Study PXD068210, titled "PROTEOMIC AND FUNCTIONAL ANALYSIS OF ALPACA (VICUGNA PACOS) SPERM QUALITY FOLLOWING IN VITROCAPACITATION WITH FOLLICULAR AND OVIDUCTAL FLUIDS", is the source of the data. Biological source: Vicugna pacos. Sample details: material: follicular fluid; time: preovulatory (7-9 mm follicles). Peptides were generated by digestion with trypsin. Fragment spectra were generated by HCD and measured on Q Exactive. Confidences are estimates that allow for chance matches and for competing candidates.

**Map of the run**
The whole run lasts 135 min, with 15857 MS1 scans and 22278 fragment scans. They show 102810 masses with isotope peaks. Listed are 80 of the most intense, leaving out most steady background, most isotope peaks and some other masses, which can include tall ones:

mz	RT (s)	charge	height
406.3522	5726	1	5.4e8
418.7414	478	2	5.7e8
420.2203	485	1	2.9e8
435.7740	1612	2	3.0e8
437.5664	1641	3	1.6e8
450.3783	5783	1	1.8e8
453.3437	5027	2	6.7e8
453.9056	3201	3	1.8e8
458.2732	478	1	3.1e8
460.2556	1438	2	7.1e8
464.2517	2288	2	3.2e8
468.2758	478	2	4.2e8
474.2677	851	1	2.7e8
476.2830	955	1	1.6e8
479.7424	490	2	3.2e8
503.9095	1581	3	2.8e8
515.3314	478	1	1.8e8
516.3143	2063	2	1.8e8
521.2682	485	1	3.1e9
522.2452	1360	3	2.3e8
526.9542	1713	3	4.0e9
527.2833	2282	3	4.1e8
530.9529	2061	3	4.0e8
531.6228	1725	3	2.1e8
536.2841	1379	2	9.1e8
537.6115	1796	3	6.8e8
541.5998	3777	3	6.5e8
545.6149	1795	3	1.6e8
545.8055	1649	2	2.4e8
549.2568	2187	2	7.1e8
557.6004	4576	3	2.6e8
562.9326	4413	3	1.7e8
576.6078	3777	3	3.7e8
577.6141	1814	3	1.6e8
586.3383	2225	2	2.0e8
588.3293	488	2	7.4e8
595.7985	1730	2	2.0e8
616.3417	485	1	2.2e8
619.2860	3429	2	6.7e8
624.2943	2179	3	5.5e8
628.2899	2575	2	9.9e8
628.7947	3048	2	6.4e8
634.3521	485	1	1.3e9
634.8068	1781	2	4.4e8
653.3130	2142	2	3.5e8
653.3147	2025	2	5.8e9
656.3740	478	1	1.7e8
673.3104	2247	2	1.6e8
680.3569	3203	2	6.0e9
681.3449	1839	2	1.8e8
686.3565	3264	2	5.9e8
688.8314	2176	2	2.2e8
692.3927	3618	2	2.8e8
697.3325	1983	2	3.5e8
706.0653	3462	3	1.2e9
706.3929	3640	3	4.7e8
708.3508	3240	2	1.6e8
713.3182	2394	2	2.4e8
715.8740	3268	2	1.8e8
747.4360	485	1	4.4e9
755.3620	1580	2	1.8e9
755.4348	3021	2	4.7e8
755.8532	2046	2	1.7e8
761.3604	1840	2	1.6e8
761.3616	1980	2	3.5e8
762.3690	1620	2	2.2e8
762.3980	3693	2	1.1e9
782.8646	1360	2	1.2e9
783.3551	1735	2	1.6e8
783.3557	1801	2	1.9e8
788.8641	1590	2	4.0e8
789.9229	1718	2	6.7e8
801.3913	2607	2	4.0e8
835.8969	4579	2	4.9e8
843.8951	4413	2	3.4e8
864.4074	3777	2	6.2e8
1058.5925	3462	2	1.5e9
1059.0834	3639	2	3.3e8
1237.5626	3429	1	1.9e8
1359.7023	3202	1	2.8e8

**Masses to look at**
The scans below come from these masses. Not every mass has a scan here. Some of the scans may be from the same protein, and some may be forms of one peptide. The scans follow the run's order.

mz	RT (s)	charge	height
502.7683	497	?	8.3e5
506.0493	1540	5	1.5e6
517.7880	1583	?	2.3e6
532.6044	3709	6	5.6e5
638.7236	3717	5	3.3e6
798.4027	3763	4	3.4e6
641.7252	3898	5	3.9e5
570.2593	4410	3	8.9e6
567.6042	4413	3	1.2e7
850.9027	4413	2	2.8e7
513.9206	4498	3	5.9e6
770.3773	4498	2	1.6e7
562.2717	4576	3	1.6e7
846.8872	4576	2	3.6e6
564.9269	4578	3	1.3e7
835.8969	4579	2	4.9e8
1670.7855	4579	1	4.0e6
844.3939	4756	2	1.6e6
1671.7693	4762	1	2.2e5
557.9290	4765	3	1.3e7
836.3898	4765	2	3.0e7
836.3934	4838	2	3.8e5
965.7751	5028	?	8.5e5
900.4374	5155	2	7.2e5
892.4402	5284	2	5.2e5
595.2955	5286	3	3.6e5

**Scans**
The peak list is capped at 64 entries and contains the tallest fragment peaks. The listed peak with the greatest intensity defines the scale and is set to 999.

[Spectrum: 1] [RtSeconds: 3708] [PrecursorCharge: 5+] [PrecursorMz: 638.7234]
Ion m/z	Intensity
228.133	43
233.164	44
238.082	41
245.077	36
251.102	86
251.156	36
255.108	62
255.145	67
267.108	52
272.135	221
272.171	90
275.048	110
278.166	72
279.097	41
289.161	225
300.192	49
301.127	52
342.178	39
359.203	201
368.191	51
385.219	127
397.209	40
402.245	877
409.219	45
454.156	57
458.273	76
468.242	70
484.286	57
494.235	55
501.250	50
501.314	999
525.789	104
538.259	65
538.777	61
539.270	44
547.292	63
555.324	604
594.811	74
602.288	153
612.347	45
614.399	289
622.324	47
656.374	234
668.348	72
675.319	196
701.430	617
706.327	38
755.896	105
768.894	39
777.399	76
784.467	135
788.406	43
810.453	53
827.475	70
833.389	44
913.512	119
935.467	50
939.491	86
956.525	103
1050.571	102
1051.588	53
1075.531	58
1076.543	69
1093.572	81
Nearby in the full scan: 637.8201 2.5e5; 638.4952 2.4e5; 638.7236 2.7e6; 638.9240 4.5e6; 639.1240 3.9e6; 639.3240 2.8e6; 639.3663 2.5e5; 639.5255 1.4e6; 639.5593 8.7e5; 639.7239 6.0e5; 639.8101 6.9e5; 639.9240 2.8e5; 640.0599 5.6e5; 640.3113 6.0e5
Match: MSC(+57.02)AEDYLSLVLN(+0.98)RLC(+57.02)VLHEKTPVSPR at M+1 (0.85)
Source protein: Albumin (ALB, A0A6I9IHM8)
Marked peaks: 555.324 -> y(5)+, 656.374 -> y(6)+, 359.203 -> y(3)+, 784.467 -> y(7)+, 385.219 -> int(LN(+0.98)R), 913.512 -> y(8)+, 525.789 -> y(9)++, 1050.571 -> y(9)+, 272.171 -> y(2)+, 458.273 -> y(4)+, 278.166 -> y(5)++, 255.145 -> y(2)-NH3+, 484.286 -> int(VLN(+0.98)R), 300.192 -> int(SLV), 342.178 -> y(3)-NH3+

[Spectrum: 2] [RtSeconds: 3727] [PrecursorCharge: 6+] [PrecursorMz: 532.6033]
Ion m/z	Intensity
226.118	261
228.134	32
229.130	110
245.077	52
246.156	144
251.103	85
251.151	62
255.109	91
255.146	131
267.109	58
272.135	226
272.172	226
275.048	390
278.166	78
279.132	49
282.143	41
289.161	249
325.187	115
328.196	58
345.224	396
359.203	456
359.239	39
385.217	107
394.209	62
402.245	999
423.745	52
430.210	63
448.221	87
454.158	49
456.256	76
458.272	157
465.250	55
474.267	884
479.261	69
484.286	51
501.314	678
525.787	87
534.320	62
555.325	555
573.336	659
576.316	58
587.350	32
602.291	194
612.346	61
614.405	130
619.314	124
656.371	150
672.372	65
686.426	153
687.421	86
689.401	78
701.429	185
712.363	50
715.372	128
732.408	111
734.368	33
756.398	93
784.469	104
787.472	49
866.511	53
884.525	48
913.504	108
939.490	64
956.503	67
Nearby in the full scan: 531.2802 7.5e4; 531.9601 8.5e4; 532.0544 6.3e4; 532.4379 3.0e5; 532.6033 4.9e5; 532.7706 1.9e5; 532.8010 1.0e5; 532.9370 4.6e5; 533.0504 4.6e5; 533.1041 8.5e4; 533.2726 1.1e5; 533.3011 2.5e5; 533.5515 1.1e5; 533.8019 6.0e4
Match: MSC(+57.02)AEDYLSLVLN(+0.98)RLC(+57.02)VLHEKTPVSPR at M+2 (0.80) or MSC(+57.02)AEDYLSLVLNRLC(+57.02)VLHEKTPVSPR at M+3 (0.10)
Deamidation and a 13C precursor both add about 1 Da.
Source protein: Albumin (ALB, A0A6I9IHM8)
Marked peaks under the best match: 555.325 -> y(5)+, 359.203 -> y(3)+, 272.172 -> y(2)+, 458.272 -> y(4)+, 656.371 -> y(6)+, 255.146 -> y(2)-NH3+, 913.504 -> y(8)+, 385.217 -> int(LN(+0.98)R), 784.469 -> y(7)+, 525.787 -> y(9)++, 278.166 -> y(5)++, 479.261 -> int(VLHE), 484.286 -> int(VLN(+0.98)R)

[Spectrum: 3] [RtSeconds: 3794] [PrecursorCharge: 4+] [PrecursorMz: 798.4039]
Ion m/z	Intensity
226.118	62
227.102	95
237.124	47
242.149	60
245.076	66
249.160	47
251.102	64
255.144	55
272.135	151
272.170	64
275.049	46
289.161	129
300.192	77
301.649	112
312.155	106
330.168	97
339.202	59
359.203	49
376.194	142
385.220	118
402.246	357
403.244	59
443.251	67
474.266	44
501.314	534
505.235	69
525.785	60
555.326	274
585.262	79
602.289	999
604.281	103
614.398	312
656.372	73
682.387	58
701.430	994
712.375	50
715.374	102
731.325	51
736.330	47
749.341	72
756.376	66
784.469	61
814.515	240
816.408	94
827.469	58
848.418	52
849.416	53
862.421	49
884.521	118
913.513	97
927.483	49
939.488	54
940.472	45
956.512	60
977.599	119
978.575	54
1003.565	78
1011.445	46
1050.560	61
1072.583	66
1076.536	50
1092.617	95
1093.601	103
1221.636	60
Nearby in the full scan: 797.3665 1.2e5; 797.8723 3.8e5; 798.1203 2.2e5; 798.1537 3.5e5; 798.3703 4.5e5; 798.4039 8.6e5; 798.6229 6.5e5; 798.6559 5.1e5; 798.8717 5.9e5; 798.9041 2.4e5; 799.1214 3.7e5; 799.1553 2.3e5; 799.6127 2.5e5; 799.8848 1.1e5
Match: MSC(+57.02)AEDYLSLVLN(+0.98)RLC(+57.02)VLHEKTPVSPR at M+2 (0.85)
Source protein: Albumin (ALB, A0A6I9IHM8)
Marked peaks: 555.326 -> y(5)+, 913.513 -> y(8)+, 656.372 -> y(6)+, 272.170 -> y(2)+, 1050.560 -> y(9)+, 784.469 -> y(7)+, 525.785 -> y(9)++, 255.144 -> y(2)-NH3+, 359.203 -> y(3)+

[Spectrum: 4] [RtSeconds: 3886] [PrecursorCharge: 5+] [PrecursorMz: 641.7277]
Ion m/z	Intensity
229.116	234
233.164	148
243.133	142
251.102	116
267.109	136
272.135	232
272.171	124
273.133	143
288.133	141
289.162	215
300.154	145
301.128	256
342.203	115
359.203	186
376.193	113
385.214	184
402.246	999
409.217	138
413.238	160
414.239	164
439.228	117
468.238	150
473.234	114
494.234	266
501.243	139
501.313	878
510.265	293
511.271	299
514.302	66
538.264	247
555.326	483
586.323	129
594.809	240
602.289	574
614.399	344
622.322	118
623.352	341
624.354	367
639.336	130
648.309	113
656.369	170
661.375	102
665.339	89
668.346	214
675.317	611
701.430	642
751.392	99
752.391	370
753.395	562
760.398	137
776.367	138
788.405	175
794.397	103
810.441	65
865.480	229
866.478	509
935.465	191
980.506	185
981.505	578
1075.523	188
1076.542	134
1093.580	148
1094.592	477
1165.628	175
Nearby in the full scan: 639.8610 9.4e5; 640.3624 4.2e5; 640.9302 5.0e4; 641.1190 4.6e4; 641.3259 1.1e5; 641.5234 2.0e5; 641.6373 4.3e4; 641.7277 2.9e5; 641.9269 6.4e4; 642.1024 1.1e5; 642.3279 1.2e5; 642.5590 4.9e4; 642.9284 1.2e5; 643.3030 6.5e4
Match: M(+15.99)SC(+57.02)AEDYLSLVLNRLC(+57.02)VLHEKTPVSPR at M+1 (0.55)
Source protein: Albumin (ALB, A0A6I9IHM8), if the peptide is right
Marked peaks: 555.326 -> y(5)+, 623.352 -> y(11)-NH3++, 359.203 -> y(3)+, 656.369 -> y(6)+, 639.336 -> y(6)-NH3+, 272.171 -> y(2)+

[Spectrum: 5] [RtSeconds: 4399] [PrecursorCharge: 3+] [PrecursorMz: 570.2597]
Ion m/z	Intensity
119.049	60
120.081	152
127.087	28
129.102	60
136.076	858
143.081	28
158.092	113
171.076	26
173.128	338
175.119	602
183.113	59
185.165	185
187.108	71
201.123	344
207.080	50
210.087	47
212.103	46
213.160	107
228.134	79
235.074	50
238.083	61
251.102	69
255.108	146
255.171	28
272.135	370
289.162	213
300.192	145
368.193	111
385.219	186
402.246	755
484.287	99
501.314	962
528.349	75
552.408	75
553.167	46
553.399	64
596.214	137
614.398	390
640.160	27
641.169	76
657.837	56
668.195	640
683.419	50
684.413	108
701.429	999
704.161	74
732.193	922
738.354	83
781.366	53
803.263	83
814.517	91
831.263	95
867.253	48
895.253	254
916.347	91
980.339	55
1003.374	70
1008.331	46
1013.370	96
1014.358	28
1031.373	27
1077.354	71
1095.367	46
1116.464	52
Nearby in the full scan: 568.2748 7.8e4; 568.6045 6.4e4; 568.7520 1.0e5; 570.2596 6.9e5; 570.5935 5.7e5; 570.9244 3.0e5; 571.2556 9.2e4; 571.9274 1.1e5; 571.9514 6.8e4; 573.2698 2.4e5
Match: M(+15.99)SC(+57.02)AEDYLSLVLNR, carrying a sodium ion in place of a proton (+21.982 Da) at an undetermined site (0.90)
Source protein: Albumin (ALB, A0A6I9IHM8)
Marked peaks: 701.429 -> y(6)+, 501.314 -> y(4)+, 732.193 -> b(6)+, 136.076 -> imm. Y, 402.246 -> y(3)+, 668.195 -> b(6)-CH4SO+, 175.119 -> y(1)+, 614.398 -> y(5)+, 272.135 -> y(2)-NH3+, 201.123 -> int(LS), 173.128 -> int(LS-CO), 895.253 -> b(7)+, 289.162 -> y(2)+, 385.219 -> y(3)-NH3+, 185.165 -> int(LV-CO), 300.192 -> int(SLV), 158.092 -> y(1)-NH3+, 213.160 -> int(LV), 484.287 -> y(4)-NH3+, 831.263 -> b(7)-CH4SO+, 814.517 -> y(7)+, 228.134 -> int(LN), 1077.354 -> b(9)-H2O+, 183.113 -> int(LS-H2O), 657.837 -> y(11)++, 980.339 -> a(8)+, 781.366 -> y(13)++, 683.419 -> y(6)-H2O+, 235.074 -> b(2)+, 207.080 -> a(2)+, 1008.331 -> b(8)+, 1095.367 -> b(9)+, 1031.373 -> b(9)-CH4SO+, 171.076 -> b(2)-CH4SO+

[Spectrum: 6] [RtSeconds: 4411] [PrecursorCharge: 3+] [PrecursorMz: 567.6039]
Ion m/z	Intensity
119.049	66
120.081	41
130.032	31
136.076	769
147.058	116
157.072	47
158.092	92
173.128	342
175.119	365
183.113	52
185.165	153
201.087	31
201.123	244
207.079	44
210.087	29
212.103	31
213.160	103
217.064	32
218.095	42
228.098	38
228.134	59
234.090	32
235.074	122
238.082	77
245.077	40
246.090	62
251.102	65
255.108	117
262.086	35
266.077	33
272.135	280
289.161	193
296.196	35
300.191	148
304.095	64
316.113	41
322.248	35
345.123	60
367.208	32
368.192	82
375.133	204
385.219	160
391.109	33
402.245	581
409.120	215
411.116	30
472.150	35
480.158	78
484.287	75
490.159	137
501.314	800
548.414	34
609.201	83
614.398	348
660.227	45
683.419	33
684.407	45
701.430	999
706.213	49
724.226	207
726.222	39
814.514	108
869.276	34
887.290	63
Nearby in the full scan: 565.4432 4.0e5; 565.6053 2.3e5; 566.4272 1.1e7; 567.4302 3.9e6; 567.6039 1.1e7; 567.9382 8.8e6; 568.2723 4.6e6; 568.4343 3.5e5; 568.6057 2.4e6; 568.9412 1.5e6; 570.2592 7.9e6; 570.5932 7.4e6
Relative to scan 5, the neutral mass is about 7.97 Da lighter. The peaks in common include that scan's b(2)+, y(1)+, y(2)+, y(3)+, y(4)+, y(5)+, y(6)+ and y(7)+. Shifted by that mass: scan 5's b(6)+ to 724.226, b(7)+ to 887.290.
Match: M(+15.99)SC(+71.04)AEDYLSLVLNR (0.90)
Source protein: Albumin (ALB, A0A6I9IHM8)
Marked peaks: 701.430 -> y(6)+, 501.314 -> y(4)+, 136.076 -> imm. Y, 402.245 -> y(3)+, 175.119 -> y(1)+, 614.398 -> y(5)+, 173.128 -> int(LS-CO), 272.135 -> y(2)-NH3+, 201.123 -> int(LS), 409.120 -> b(3)+, 724.226 -> b(6)+, 375.133 -> int(C(+71.04)AE), 289.161 -> y(2)+, 385.219 -> y(3)-NH3+, 185.165 -> int(LV-CO), 300.191 -> int(SLV), 490.159 -> int(C(+71.04)AED), 235.074 -> b(2)+, 814.514 -> y(7)+, 213.160 -> int(LV), 158.092 -> y(1)-NH3+, 609.201 -> b(5)+, 480.158 -> b(4)+, 484.287 -> y(4)-NH3+, 887.290 -> b(7)+, 246.090 -> int(C(+71.04)A), 345.123 -> b(3)-CH4SO+, 228.134 -> int(LN), 183.113 -> int(LS-H2O), 706.213 -> b(6)-H2O+, 684.407 -> y(6)-NH3+, 660.227 -> b(6)-CH4SO+, 207.079 -> a(2)+, 218.095 -> int(C(+71.04)A-CO), 316.113 -> int(AED), 245.077 -> int(ED), 262.086 -> int(SC(+71.04)), 869.276 -> b(7)-H2O+, 683.419 -> y(6)-H2O+, 391.109 -> b(3)-H2O+, 217.064 -> b(2)-H2O+, 234.090 -> int(SC(+71.04)-CO), 201.087 -> int(AE)

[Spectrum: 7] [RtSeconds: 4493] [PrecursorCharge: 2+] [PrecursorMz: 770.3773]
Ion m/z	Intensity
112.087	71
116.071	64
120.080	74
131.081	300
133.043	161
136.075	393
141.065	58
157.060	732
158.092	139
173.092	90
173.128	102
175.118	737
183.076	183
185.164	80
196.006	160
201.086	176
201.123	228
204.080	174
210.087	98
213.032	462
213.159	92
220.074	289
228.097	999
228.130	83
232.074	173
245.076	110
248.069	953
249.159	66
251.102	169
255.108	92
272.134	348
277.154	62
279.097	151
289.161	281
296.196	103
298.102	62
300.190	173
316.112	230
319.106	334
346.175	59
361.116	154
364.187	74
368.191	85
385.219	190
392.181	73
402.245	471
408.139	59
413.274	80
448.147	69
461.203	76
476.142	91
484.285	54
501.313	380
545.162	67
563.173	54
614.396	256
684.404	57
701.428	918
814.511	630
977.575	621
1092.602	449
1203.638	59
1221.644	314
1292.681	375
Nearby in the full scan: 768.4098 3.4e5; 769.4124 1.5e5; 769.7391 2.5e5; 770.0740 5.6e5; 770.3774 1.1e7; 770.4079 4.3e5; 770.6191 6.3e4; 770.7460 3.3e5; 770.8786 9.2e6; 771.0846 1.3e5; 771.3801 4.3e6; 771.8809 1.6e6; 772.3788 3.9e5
Relative to scan 6, this peptide measures about 161.05 Da lighter. Recurring here: scan 6's y(1)+, y(2)+, y(3)+, y(4)+, y(5)+, y(6)+ and y(7)+. Moved by the same mass: scan 6's b(3)+ to 248.069 (b(2)+ here), b(4)+ to 319.106 (b(3)+ here), b(5)+ to 448.147 (b(4)+ here), b(6)+ to 563.173 (b(5)+ here).
Match: SC(+57.02)AEDYLSLVLNR (0.99)
Source protein: Albumin (ALB, A0A6I9IHM8)
Marked peaks: 248.069 -> b(2)+, 701.428 -> y(6)+, 175.118 -> y(1)+, 814.511 -> y(7)+, 977.575 -> y(8)+, 402.245 -> y(3)+, 1092.602 -> y(9)+, 136.075 -> imm. Y, 501.313 -> y(4)+, 1292.681 -> y(11)+, 272.134 -> y(2)-NH3+, 319.106 -> b(3)+, 1221.644 -> y(10)+, 220.074 -> a(2)+, 289.161 -> y(2)+, 614.396 -> y(5)+, 316.112 -> int(AED), 201.123 -> int(LS), 385.219 -> y(3)-NH3+, 183.076 -> int(AE-H2O), 201.086 -> int(AE), 204.080 -> int(C(+57.02)A-CO), 232.074 -> int(C(+57.02)A), 300.190 -> int(SLV), 251.102 -> int(DY-CO), 133.043 -> imm. C(cam), 361.116 -> int(C(+57.02)AE), 279.097 -> int(DY), 158.092 -> y(1)-NH3+, 245.076 -> int(ED), 173.128 -> int(LS-CO), 213.159 -> int(LV), 476.142 -> int(C(+57.02)AED), 173.092 -> int(AE-CO), 185.164 -> int(LV-CO), 413.274 -> int(LSLV), 364.187 -> int(YLS), 392.181 -> int(DYL), 112.087 -> imm. R-NH3, 448.147 -> b(4)+, 545.162 -> b(5)-H2O+, 249.159 -> int(YL-CO), 298.102 -> int(AED-H2O), 277.154 -> int(YL), 1203.638 -> y(10)-H2O+, 408.139 -> int(EDY), 346.175 -> int(YLS-H2O), 684.404 -> y(6)-NH3+, 563.173 -> b(5)+, 484.285 -> y(4)-NH3+

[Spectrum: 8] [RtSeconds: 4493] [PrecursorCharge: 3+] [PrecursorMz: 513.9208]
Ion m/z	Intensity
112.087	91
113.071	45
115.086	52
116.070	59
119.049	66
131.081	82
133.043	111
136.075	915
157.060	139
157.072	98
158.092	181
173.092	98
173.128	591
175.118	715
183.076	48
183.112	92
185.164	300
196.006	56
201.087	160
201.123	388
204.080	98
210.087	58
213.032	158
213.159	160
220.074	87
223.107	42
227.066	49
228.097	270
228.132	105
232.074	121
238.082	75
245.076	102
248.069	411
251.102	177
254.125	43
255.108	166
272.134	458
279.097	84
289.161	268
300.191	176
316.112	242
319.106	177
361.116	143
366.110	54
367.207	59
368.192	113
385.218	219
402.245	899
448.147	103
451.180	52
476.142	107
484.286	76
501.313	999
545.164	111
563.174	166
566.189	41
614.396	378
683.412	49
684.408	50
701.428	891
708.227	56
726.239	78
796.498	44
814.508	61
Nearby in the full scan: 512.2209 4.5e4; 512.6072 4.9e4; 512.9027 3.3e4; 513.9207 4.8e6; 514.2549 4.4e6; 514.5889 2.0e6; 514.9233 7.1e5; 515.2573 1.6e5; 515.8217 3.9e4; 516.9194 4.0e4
The same neutral mass as scan 7, in a different charge state and at about the same time. The peaks in common include that scan's b(5)+, y(1)+, y(2)+, y(3)+, y(4)+, y(5)+, y(6)+ and y(7)+.
Match: SC(+57.02)AEDYLSLVLNR (0.99)
Source protein: Albumin (ALB, A0A6I9IHM8)
Marked peaks: 501.313 -> y(4)+, 136.075 -> imm. Y, 402.245 -> y(3)+, 701.428 -> y(6)+, 175.118 -> y(1)+, 173.128 -> int(LS-CO), 272.134 -> y(2)-NH3+, 248.069 -> b(2)+, 201.123 -> int(LS), 614.396 -> y(5)+, 185.164 -> int(LV-CO), 289.161 -> y(2)+, 316.112 -> int(AED), 385.218 -> y(3)-NH3+, 158.092 -> y(1)-NH3+, 319.106 -> b(3)+, 251.102 -> int(DY-CO), 300.191 -> int(SLV), 563.174 -> b(5)+, 213.159 -> int(LV), 201.087 -> int(AE), 361.116 -> int(C(+57.02)AE), 232.074 -> int(C(+57.02)A), 133.043 -> imm. C(cam), 545.164 -> b(5)-H2O+, 476.142 -> int(C(+57.02)AED), 228.132 -> int(LN), 448.147 -> b(4)+, 245.076 -> int(ED), 204.080 -> int(C(+57.02)A-CO), 173.092 -> int(AE-CO), 183.112 -> int(LS-H2O), 112.087 -> imm. R-NH3, 220.074 -> a(2)+, 279.097 -> int(DY), 726.239 -> b(6)+, 484.286 -> y(4)-NH3+, 814.508 -> y(7)+, 708.227 -> b(6)-H2O+, 684.408 -> y(6)-NH3+, 227.066 -> int(ED-H2O), 683.412 -> y(6)-H2O+, 183.076 -> int(AE-H2O), 796.498 -> y(7)-H2O+

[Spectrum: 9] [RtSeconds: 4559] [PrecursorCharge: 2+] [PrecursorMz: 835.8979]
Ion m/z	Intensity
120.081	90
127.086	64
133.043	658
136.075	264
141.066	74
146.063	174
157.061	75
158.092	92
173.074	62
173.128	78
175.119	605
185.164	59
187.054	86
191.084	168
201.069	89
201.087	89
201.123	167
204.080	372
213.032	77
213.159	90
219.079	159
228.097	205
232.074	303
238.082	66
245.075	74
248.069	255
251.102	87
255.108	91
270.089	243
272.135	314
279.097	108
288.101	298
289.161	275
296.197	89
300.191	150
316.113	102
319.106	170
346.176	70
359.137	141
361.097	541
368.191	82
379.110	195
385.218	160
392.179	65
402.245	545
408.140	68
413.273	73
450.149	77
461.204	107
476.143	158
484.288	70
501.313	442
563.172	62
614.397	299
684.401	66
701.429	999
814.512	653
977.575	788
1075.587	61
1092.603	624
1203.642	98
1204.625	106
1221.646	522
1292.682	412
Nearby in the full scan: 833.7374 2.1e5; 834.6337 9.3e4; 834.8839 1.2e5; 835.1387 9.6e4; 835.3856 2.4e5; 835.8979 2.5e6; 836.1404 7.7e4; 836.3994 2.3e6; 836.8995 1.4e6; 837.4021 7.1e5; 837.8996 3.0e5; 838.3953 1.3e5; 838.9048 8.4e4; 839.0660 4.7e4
Relative to scan 8, this peptide measures about 131.04 Da heavier. Recurring here: scan 8's y(1)+, y(2)+, y(3)+, y(4)+, y(5)+, y(6)+ and y(7)+. Moved by the same mass: that scan's b(2)+ to 379.110 (b(3)+ here), b(3)+ to 450.149 (b(4)+ here).
Match: MSC(+57.02)AEDYLSLVLNR (0.99)
Source protein: Albumin (ALB, A0A6I9IHM8)
Marked peaks: 701.429 -> y(6)+, 977.575 -> y(8)+, 133.043 -> imm. C(cam), 814.512 -> y(7)+, 1092.603 -> y(9)+, 175.119 -> y(1)+, 402.245 -> y(3)+, 361.097 -> b(3)-H2O+, 1221.646 -> y(10)+, 501.313 -> y(4)+, 1292.682 -> y(11)+, 204.080 -> int(C(+57.02)A-CO), 272.135 -> y(2)-NH3+, 232.074 -> int(C(+57.02)A), 614.397 -> y(5)+, 289.161 -> y(2)+, 136.075 -> imm. Y, 248.069 -> int(SC(+57.02)), 379.110 -> b(3)+, 319.106 -> int(SC(+57.02)A), 191.084 -> a(2)+, 201.123 -> int(LS), 385.218 -> y(3)-NH3+, 219.079 -> b(2)+, 476.143 -> int(C(+57.02)AED), 300.191 -> int(SLV), 279.097 -> int(DY), 1204.625 -> y(10)-NH3+, 316.113 -> int(AED), 1203.642 -> y(10)-H2O+, 158.092 -> y(1)-NH3+, 213.159 -> int(LV), 201.069 -> b(2)-H2O+, 201.087 -> int(AE), 251.102 -> int(DY-CO), 173.128 -> int(LS-CO), 450.149 -> b(4)+, 245.075 -> int(ED), 413.273 -> int(LSLV), 484.288 -> y(4)-NH3+, 408.140 -> int(EDY), 684.401 -> y(6)-NH3+, 392.179 -> int(DYL), 185.164 -> int(LV-CO)

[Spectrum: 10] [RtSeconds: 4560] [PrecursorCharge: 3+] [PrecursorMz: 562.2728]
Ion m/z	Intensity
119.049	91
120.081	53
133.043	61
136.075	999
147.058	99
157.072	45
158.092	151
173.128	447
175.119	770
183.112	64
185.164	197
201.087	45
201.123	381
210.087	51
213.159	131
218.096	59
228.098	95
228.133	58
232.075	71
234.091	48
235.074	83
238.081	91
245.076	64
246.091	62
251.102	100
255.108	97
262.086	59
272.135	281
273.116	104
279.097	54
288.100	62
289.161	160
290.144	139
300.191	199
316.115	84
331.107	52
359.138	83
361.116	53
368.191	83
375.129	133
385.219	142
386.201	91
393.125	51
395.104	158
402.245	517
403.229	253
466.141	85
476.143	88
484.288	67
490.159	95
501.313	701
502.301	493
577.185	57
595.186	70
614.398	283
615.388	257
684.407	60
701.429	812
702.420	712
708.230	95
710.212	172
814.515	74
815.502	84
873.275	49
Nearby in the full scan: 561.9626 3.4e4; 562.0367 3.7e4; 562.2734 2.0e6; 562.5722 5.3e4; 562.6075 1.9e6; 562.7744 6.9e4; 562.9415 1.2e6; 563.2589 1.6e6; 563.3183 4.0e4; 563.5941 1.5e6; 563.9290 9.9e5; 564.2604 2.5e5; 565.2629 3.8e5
Relative to scan 9, this peptide measures about 14.02 Da heavier. Recurring here: scan 9's y(1)+, y(2)+, y(3)+, y(4)+, y(5)+, y(6)+ and y(7)+. Shifted by that mass: scan 9's b(3)+ to 393.125.
Match: MSC(+71.04)AEDYLSLVLNR (0.70)
Source protein: Albumin (ALB, A0A6I9IHM8), if the peptide is right
Marked peaks: 136.075 -> imm. Y, 701.429 -> y(6)+, 175.119 -> y(1)+, 501.313 -> y(4)+, 402.245 -> y(3)+, 173.128 -> int(LS-CO), 201.123 -> int(LS), 614.398 -> y(5)+, 272.135 -> y(2)-NH3+, 300.191 -> int(SLV), 185.164 -> int(LV-CO), 289.161 -> y(2)+, 158.092 -> y(1)-NH3+, 385.219 -> y(3)-NH3+, 213.159 -> int(LV), 251.102 -> int(DY-CO), 490.159 -> int(C(+71.04)AED), 708.230 -> b(6)+, 316.115 -> int(AED), 814.515 -> y(7)+, 484.288 -> y(4)-NH3+, 183.112 -> int(LS-H2O), 245.076 -> int(ED), 246.091 -> int(C(+71.04)A), 684.407 -> y(6)-NH3+, 262.086 -> int(SC(+71.04)), 218.096 -> int(C(+71.04)A-CO), 228.133 -> int(LN), 279.097 -> int(DY), 393.125 -> b(3)+, 234.091 -> int(SC(+71.04)-CO), 201.087 -> int(AE)

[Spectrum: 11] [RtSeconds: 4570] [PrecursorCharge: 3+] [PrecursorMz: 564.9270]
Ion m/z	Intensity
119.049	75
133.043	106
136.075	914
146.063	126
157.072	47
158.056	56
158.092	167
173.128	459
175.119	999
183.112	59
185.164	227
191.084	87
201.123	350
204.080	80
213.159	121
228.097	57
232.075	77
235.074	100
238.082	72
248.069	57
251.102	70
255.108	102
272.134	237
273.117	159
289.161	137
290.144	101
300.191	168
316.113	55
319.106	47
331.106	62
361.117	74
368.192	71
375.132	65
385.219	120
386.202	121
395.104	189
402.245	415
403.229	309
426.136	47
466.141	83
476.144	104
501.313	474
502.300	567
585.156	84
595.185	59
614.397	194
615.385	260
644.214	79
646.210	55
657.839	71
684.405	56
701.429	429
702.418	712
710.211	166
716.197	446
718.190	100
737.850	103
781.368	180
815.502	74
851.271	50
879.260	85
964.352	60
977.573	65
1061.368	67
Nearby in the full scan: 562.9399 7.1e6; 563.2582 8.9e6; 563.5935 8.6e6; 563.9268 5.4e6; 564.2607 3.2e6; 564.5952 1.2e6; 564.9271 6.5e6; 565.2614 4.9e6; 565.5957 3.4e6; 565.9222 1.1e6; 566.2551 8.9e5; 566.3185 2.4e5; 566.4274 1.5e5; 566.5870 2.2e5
Against scan 5, this peptide measures about 16.00 Da lighter. The peaks in common include scan 5's y(1)+, y(2)+, y(3)+, y(4)+, y(5)+, y(6)+, y(11)++ and y(13)++. Moved by the same mass: that scan's b(6)+ to 716.197, b(7)+ to 879.260.
Match: MSC(+57.02)AEDYLSLVLNR, carrying a sodium ion in place of a proton (+21.982 Da) at an undetermined site (0.90)
Source protein: Albumin (ALB, A0A6I9IHM8)
Marked peaks: 175.119 -> y(1)+, 136.075 -> imm. Y, 501.313 -> y(4)+, 173.128 -> int(LS-CO), 716.197 -> b(6)+, 701.429 -> y(6)+, 402.245 -> y(3)+, 201.123 -> int(LS), 272.134 -> y(2)-NH3+, 185.164 -> int(LV-CO), 614.397 -> y(5)+, 781.368 -> y(13)++, 300.191 -> int(SLV), 158.092 -> y(1)-NH3+, 289.161 -> y(2)+, 213.159 -> int(LV), 385.219 -> y(3)-NH3+, 133.043 -> imm. C(cam), 737.850 -> y(12)++, 191.084 -> a(2)+, 879.260 -> b(7)+, 204.080 -> int(C(+57.02)A-CO), 232.075 -> int(C(+57.02)A), 657.839 -> y(11)++, 1061.368 -> b(9)-H2O+, 977.573 -> y(8)+, 183.112 -> int(LS-H2O), 248.069 -> int(SC(+57.02)), 684.405 -> y(6)-NH3+, 851.271 -> a(7)+, 319.106 -> int(SC(+57.02)A)

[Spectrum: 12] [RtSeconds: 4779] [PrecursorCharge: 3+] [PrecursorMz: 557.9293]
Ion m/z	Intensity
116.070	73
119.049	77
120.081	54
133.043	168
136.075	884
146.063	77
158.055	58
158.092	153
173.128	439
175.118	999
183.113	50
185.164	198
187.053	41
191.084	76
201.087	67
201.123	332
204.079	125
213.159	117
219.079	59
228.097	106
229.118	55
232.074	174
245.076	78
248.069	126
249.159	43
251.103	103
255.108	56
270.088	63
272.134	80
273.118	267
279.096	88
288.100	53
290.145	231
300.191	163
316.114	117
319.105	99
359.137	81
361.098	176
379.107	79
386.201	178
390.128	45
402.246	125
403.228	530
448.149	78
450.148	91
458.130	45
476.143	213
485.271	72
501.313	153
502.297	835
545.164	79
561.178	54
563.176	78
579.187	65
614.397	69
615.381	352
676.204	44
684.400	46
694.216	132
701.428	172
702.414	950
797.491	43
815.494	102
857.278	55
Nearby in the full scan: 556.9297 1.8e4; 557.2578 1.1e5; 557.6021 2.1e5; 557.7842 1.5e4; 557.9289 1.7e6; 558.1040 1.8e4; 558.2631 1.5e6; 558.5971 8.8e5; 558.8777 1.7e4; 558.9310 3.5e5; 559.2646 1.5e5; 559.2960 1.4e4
Relative to scan 9, the neutral mass is about 0.98 Da heavier. The peaks in common include scan 9's b(2)+, b(3)+, b(4)+ and y(1)+. Shifted by that mass: scan 9's y(2)+ to 290.145, y(3)+ to 403.228, y(4)+ to 502.297, y(5)+ to 615.381, y(6)+ to 702.414.
Match: MSC(+57.02)AEDYLSLVLN(+0.98)R (0.99)
Source protein: Albumin (ALB, A0A6I9IHM8)
Marked peaks: 175.118 -> y(1)+, 702.414 -> y(6)+, 136.075 -> imm. Y, 502.297 -> y(4)+, 403.228 -> y(3)+, 173.128 -> int(LS-CO), 615.381 -> y(5)+, 201.123 -> int(LS), 273.118 -> y(2)-NH3+, 290.145 -> y(2)+, 476.143 -> int(C(+57.02)AED), 185.164 -> int(LV-CO), 386.201 -> y(3)-NH3+, 361.098 -> b(3)-H2O+, 232.074 -> int(C(+57.02)A), 133.043 -> imm. C(cam), 300.191 -> int(SLV), 158.092 -> y(1)-NH3+, 694.216 -> b(6)+, 248.069 -> int(SC(+57.02)), 204.079 -> int(C(+57.02)A-CO), 213.159 -> int(LV), 316.114 -> int(AED), 251.103 -> int(DY-CO), 815.494 -> y(7)+, 319.105 -> int(SC(+57.02)A), 450.148 -> b(4)+, 279.096 -> int(DY), 272.134 -> y(2)-H2O+, 379.107 -> b(3)+, 448.149 -> int(SC(+57.02)AE), 245.076 -> int(ED), 191.084 -> a(2)+, 485.271 -> y(4)-NH3+, 201.087 -> int(AE), 579.187 -> b(5)+, 219.079 -> b(2)+, 857.278 -> b(7)+, 229.118 -> int(LN(+0.98)), 561.178 -> b(5)-H2O+, 183.113 -> int(LS-H2O), 684.400 -> y(6)-H2O+, 676.204 -> b(6)-H2O+, 797.491 -> y(7)-H2O+

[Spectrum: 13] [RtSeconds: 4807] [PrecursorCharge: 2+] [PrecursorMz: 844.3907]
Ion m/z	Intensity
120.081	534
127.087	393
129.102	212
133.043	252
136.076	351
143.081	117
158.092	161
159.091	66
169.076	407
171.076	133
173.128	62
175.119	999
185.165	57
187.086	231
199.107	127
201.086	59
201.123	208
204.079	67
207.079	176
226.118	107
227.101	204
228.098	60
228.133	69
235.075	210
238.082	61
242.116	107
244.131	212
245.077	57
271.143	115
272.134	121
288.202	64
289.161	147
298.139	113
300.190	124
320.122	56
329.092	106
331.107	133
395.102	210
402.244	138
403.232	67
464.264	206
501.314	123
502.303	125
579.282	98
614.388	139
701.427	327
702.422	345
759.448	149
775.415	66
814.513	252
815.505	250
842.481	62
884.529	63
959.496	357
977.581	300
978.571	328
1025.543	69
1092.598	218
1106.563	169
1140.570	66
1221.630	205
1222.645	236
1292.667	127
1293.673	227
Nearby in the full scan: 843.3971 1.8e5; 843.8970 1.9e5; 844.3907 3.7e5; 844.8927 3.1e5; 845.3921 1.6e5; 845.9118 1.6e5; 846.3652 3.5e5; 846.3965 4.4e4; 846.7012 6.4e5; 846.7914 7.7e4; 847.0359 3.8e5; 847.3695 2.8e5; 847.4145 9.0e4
Relative to scan 12, this peptide measures about 16.00 Da heavier. Recurring here: that scan's y(1)+, y(3)+, y(4)+, y(6)+ and y(7)+. Moved by the same mass: that scan's b(2)+ to 235.075, b(3)+ to 395.102.
Match: M(+15.99)SC(+57.02)AEDYLSLVLN(+0.98)R (0.65)
Source protein: Albumin (ALB, A0A6I9IHM8), if the peptide is right
Marked peaks: 175.119 -> y(1)+, 136.076 -> imm. Y, 702.422 -> y(6)+, 978.571 -> y(8)+, 133.043 -> imm. C(cam), 815.505 -> y(7)+, 1222.645 -> y(10)+, 1293.673 -> y(11)+, 235.075 -> b(2)+, 395.102 -> b(3)+, 207.079 -> a(2)+, 158.092 -> y(1)-NH3+, 171.076 -> b(2)-CH4SO+, 331.107 -> b(3)-CH4SO+, 502.303 -> y(4)+, 403.232 -> y(3)+

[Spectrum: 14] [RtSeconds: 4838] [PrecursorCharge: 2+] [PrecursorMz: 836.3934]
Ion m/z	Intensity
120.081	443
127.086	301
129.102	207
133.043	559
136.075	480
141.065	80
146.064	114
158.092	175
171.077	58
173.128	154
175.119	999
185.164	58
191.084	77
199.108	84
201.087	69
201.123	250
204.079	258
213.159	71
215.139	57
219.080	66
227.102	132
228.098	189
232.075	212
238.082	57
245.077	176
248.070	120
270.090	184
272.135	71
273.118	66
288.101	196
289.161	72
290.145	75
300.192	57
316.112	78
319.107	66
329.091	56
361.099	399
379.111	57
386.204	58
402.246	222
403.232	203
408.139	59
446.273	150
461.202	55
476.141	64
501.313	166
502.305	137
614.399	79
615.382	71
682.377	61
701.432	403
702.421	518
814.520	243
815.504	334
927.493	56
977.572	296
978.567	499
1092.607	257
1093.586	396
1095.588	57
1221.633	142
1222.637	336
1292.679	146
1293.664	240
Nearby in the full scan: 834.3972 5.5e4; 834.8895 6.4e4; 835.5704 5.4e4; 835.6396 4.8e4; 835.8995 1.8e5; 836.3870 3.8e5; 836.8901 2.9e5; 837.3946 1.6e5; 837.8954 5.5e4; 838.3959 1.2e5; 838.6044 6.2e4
The same neutral mass as scan 12, at another charge. The peaks in common include that scan's b(3)+, y(1)+, y(2)+, y(3)+, y(4)+, y(5)+, y(6)+ and y(7)+.
Match: MSC(+57.02)AEDYLSLVLN(+0.98)R (0.90)
Source protein: Albumin (ALB, A0A6I9IHM8)
Marked peaks: 175.119 -> y(1)+, 133.043 -> imm. C(cam), 702.421 -> y(6)+, 978.567 -> y(8)+, 136.075 -> imm. Y, 361.099 -> b(3)-H2O+, 1093.586 -> y(9)+, 1222.637 -> y(10)+, 815.504 -> y(7)+, 204.079 -> int(C(+57.02)A-CO), 201.123 -> int(LS), 1293.664 -> y(11)+, 232.075 -> int(C(+57.02)A), 403.232 -> y(3)+, 245.077 -> int(ED), 158.092 -> y(1)-NH3+, 173.128 -> int(LS-CO), 502.305 -> y(4)+, 248.070 -> int(SC(+57.02)), 316.112 -> int(AED), 191.084 -> a(2)+, 290.145 -> y(2)+, 213.159 -> int(LV), 272.135 -> y(2)-H2O+, 615.382 -> y(5)+, 201.087 -> int(AE), 219.080 -> b(2)+, 319.107 -> int(SC(+57.02)A), 273.118 -> y(2)-NH3+, 408.139 -> int(EDY), 386.204 -> y(3)-NH3+, 185.164 -> int(LV-CO), 379.111 -> b(3)+, 300.192 -> int(SLV)

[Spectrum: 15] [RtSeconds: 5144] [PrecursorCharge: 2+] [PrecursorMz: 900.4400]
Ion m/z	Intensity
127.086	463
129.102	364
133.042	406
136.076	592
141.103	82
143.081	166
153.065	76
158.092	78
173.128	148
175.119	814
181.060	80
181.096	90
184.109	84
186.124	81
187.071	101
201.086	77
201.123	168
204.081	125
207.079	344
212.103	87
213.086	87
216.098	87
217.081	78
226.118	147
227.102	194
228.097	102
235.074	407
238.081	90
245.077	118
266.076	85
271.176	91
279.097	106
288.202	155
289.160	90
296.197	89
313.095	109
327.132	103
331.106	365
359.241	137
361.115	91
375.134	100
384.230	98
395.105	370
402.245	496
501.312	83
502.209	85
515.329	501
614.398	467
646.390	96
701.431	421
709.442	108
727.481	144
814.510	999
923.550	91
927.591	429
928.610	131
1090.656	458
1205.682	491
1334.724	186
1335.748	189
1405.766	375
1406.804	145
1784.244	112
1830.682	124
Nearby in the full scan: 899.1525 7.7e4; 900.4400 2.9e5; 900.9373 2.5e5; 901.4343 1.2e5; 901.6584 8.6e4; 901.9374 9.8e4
Match: M(+15.99)SC(+57.02)AEDYLSLVLNRL (0.99)
Source protein: Albumin (ALB, A0A6I9IHM8)
Marked peaks: 814.510 -> y(7)+, 136.076 -> imm. Y, 515.329 -> y(4)+, 402.245 -> y(3)+, 1205.682 -> y(10)+, 614.398 -> y(5)+, 1090.656 -> y(9)+, 927.591 -> y(8)+, 235.074 -> b(2)+, 133.042 -> imm. C(cam), 1405.766 -> y(12)+, 395.105 -> b(3)+, 331.106 -> b(3)-CH4SO+, 207.079 -> a(2)+, 1334.724 -> y(11)+, 201.123 -> int(LS), 288.202 -> y(2)+, 173.128 -> int(LS-CO), 727.481 -> y(6)+, 245.077 -> int(ED), 279.097 -> int(DY), 361.115 -> int(C(+57.02)AE), 271.176 -> y(2)-NH3+, 217.081 -> int(ED-CO), 201.086 -> int(AE)

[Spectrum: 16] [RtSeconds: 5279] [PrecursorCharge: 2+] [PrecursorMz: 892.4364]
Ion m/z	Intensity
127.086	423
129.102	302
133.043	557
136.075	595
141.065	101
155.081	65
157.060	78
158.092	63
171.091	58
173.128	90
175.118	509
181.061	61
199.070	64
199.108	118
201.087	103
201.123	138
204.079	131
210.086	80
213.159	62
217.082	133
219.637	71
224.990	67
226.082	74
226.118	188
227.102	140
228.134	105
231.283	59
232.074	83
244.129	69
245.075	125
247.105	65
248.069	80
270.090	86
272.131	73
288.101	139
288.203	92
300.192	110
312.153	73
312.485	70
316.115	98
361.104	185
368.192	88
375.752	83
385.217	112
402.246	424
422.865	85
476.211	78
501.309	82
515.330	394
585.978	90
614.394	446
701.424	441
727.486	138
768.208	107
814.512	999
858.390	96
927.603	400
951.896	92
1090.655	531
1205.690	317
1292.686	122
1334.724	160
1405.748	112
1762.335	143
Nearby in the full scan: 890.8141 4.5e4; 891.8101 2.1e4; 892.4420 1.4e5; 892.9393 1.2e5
Against scan 15, this peptide measures about 16.01 Da lighter. Shared peaks include scan 15's y(5)+, y(6)+, y(7)+, y(8)+, y(9)+, y(10)+, y(11)+ and y(12)+.
Match: MSC(+57.02)AEDYLSLVLNRL (0.99)
Source protein: Albumin (ALB, A0A6I9IHM8)
Marked peaks: 814.512 -> y(7)+, 136.075 -> imm. Y, 133.043 -> imm. C(cam), 1090.655 -> y(9)+, 614.394 -> y(5)+, 402.246 -> y(3)+, 927.603 -> y(8)+, 515.330 -> y(4)+, 1205.690 -> y(10)+, 361.104 -> b(3)-H2O+, 1334.724 -> y(11)+, 201.123 -> int(LS), 727.486 -> y(6)+, 217.082 -> int(ED-CO), 204.079 -> int(C(+57.02)A-CO), 245.075 -> int(ED), 385.217 -> y(3)-NH3+, 1405.748 -> y(12)+, 300.192 -> int(SLV), 228.134 -> int(LN), 201.087 -> int(AE), 316.115 -> int(AED), 288.203 -> y(2)+, 173.128 -> int(LS-CO), 232.074 -> int(C(+57.02)A), 248.069 -> int(SC(+57.02)), 213.159 -> int(LV)

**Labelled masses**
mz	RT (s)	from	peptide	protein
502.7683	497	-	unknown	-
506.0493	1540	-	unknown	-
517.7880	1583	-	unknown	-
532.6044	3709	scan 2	MSC(+57.02)AEDYLSLVLN(+0.98)RLC(+57.02)VLHEKTPVSPR at M+2 (uncertain)	ALB
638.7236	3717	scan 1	MSC(+57.02)AEDYLSLVLN(+0.98)RLC(+57.02)VLHEKTPVSPR at M+1	ALB
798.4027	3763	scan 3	MSC(+57.02)AEDYLSLVLN(+0.98)RLC(+57.02)VLHEKTPVSPR at M+2	ALB
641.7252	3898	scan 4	M(+15.99)SC(+57.02)AEDYLSLVLNRLC(+57.02)VLHEKTPVSPR at M+1 (uncertain)	ALB, if the peptide is right
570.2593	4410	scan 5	M(+15.99)SC(+57.02)AEDYLSLVLNR with a sodium ion in place of a proton (+21.982 Da) (unlocalised)	ALB
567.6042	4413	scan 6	M(+15.99)SC(+71.04)AEDYLSLVLNR	ALB
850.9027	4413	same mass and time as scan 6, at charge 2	M(+15.99)SC(+71.04)AEDYLSLVLNR	ALB
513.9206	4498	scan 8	SC(+57.02)AEDYLSLVLNR	ALB
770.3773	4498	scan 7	SC(+57.02)AEDYLSLVLNR	ALB
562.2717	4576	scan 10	MSC(+71.04)AEDYLSLVLNR (uncertain)	ALB, if the peptide is right
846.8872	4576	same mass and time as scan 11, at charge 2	MSC(+57.02)AEDYLSLVLNR with a sodium ion in place of a proton (+21.982 Da); the site is not settled	ALB
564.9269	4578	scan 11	MSC(+57.02)AEDYLSLVLNR plus a sodium ion in place of a proton (+21.982 Da), site not determined	ALB
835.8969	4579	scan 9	MSC(+57.02)AEDYLSLVLNR	ALB
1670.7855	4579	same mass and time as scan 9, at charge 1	MSC(+57.02)AEDYLSLVLNR	ALB
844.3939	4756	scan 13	M(+15.99)SC(+57.02)AEDYLSLVLN(+0.98)R (uncertain)	ALB, if the peptide is right
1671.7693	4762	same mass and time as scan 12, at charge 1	MSC(+57.02)AEDYLSLVLN(+0.98)R	ALB
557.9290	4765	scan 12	MSC(+57.02)AEDYLSLVLN(+0.98)R	ALB
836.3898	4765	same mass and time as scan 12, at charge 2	MSC(+57.02)AEDYLSLVLN(+0.98)R	ALB
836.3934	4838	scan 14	MSC(+57.02)AEDYLSLVLN(+0.98)R	ALB
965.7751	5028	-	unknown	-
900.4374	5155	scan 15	M(+15.99)SC(+57.02)AEDYLSLVLNRL	ALB
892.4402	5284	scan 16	MSC(+57.02)AEDYLSLVLNRL	ALB
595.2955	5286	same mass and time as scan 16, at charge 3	MSC(+57.02)AEDYLSLVLNRL	ALB

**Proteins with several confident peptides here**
- Scans 1, 2, 3, 5, 6, 7, 8, 9, 11, 12, 14, 15 and 16: 4 peptides of Albumin (ALB, A0A6I9IHM8). These scans cover residues 469-495 of its 607 residues. Scans 4, 10 and 13 may belong here too.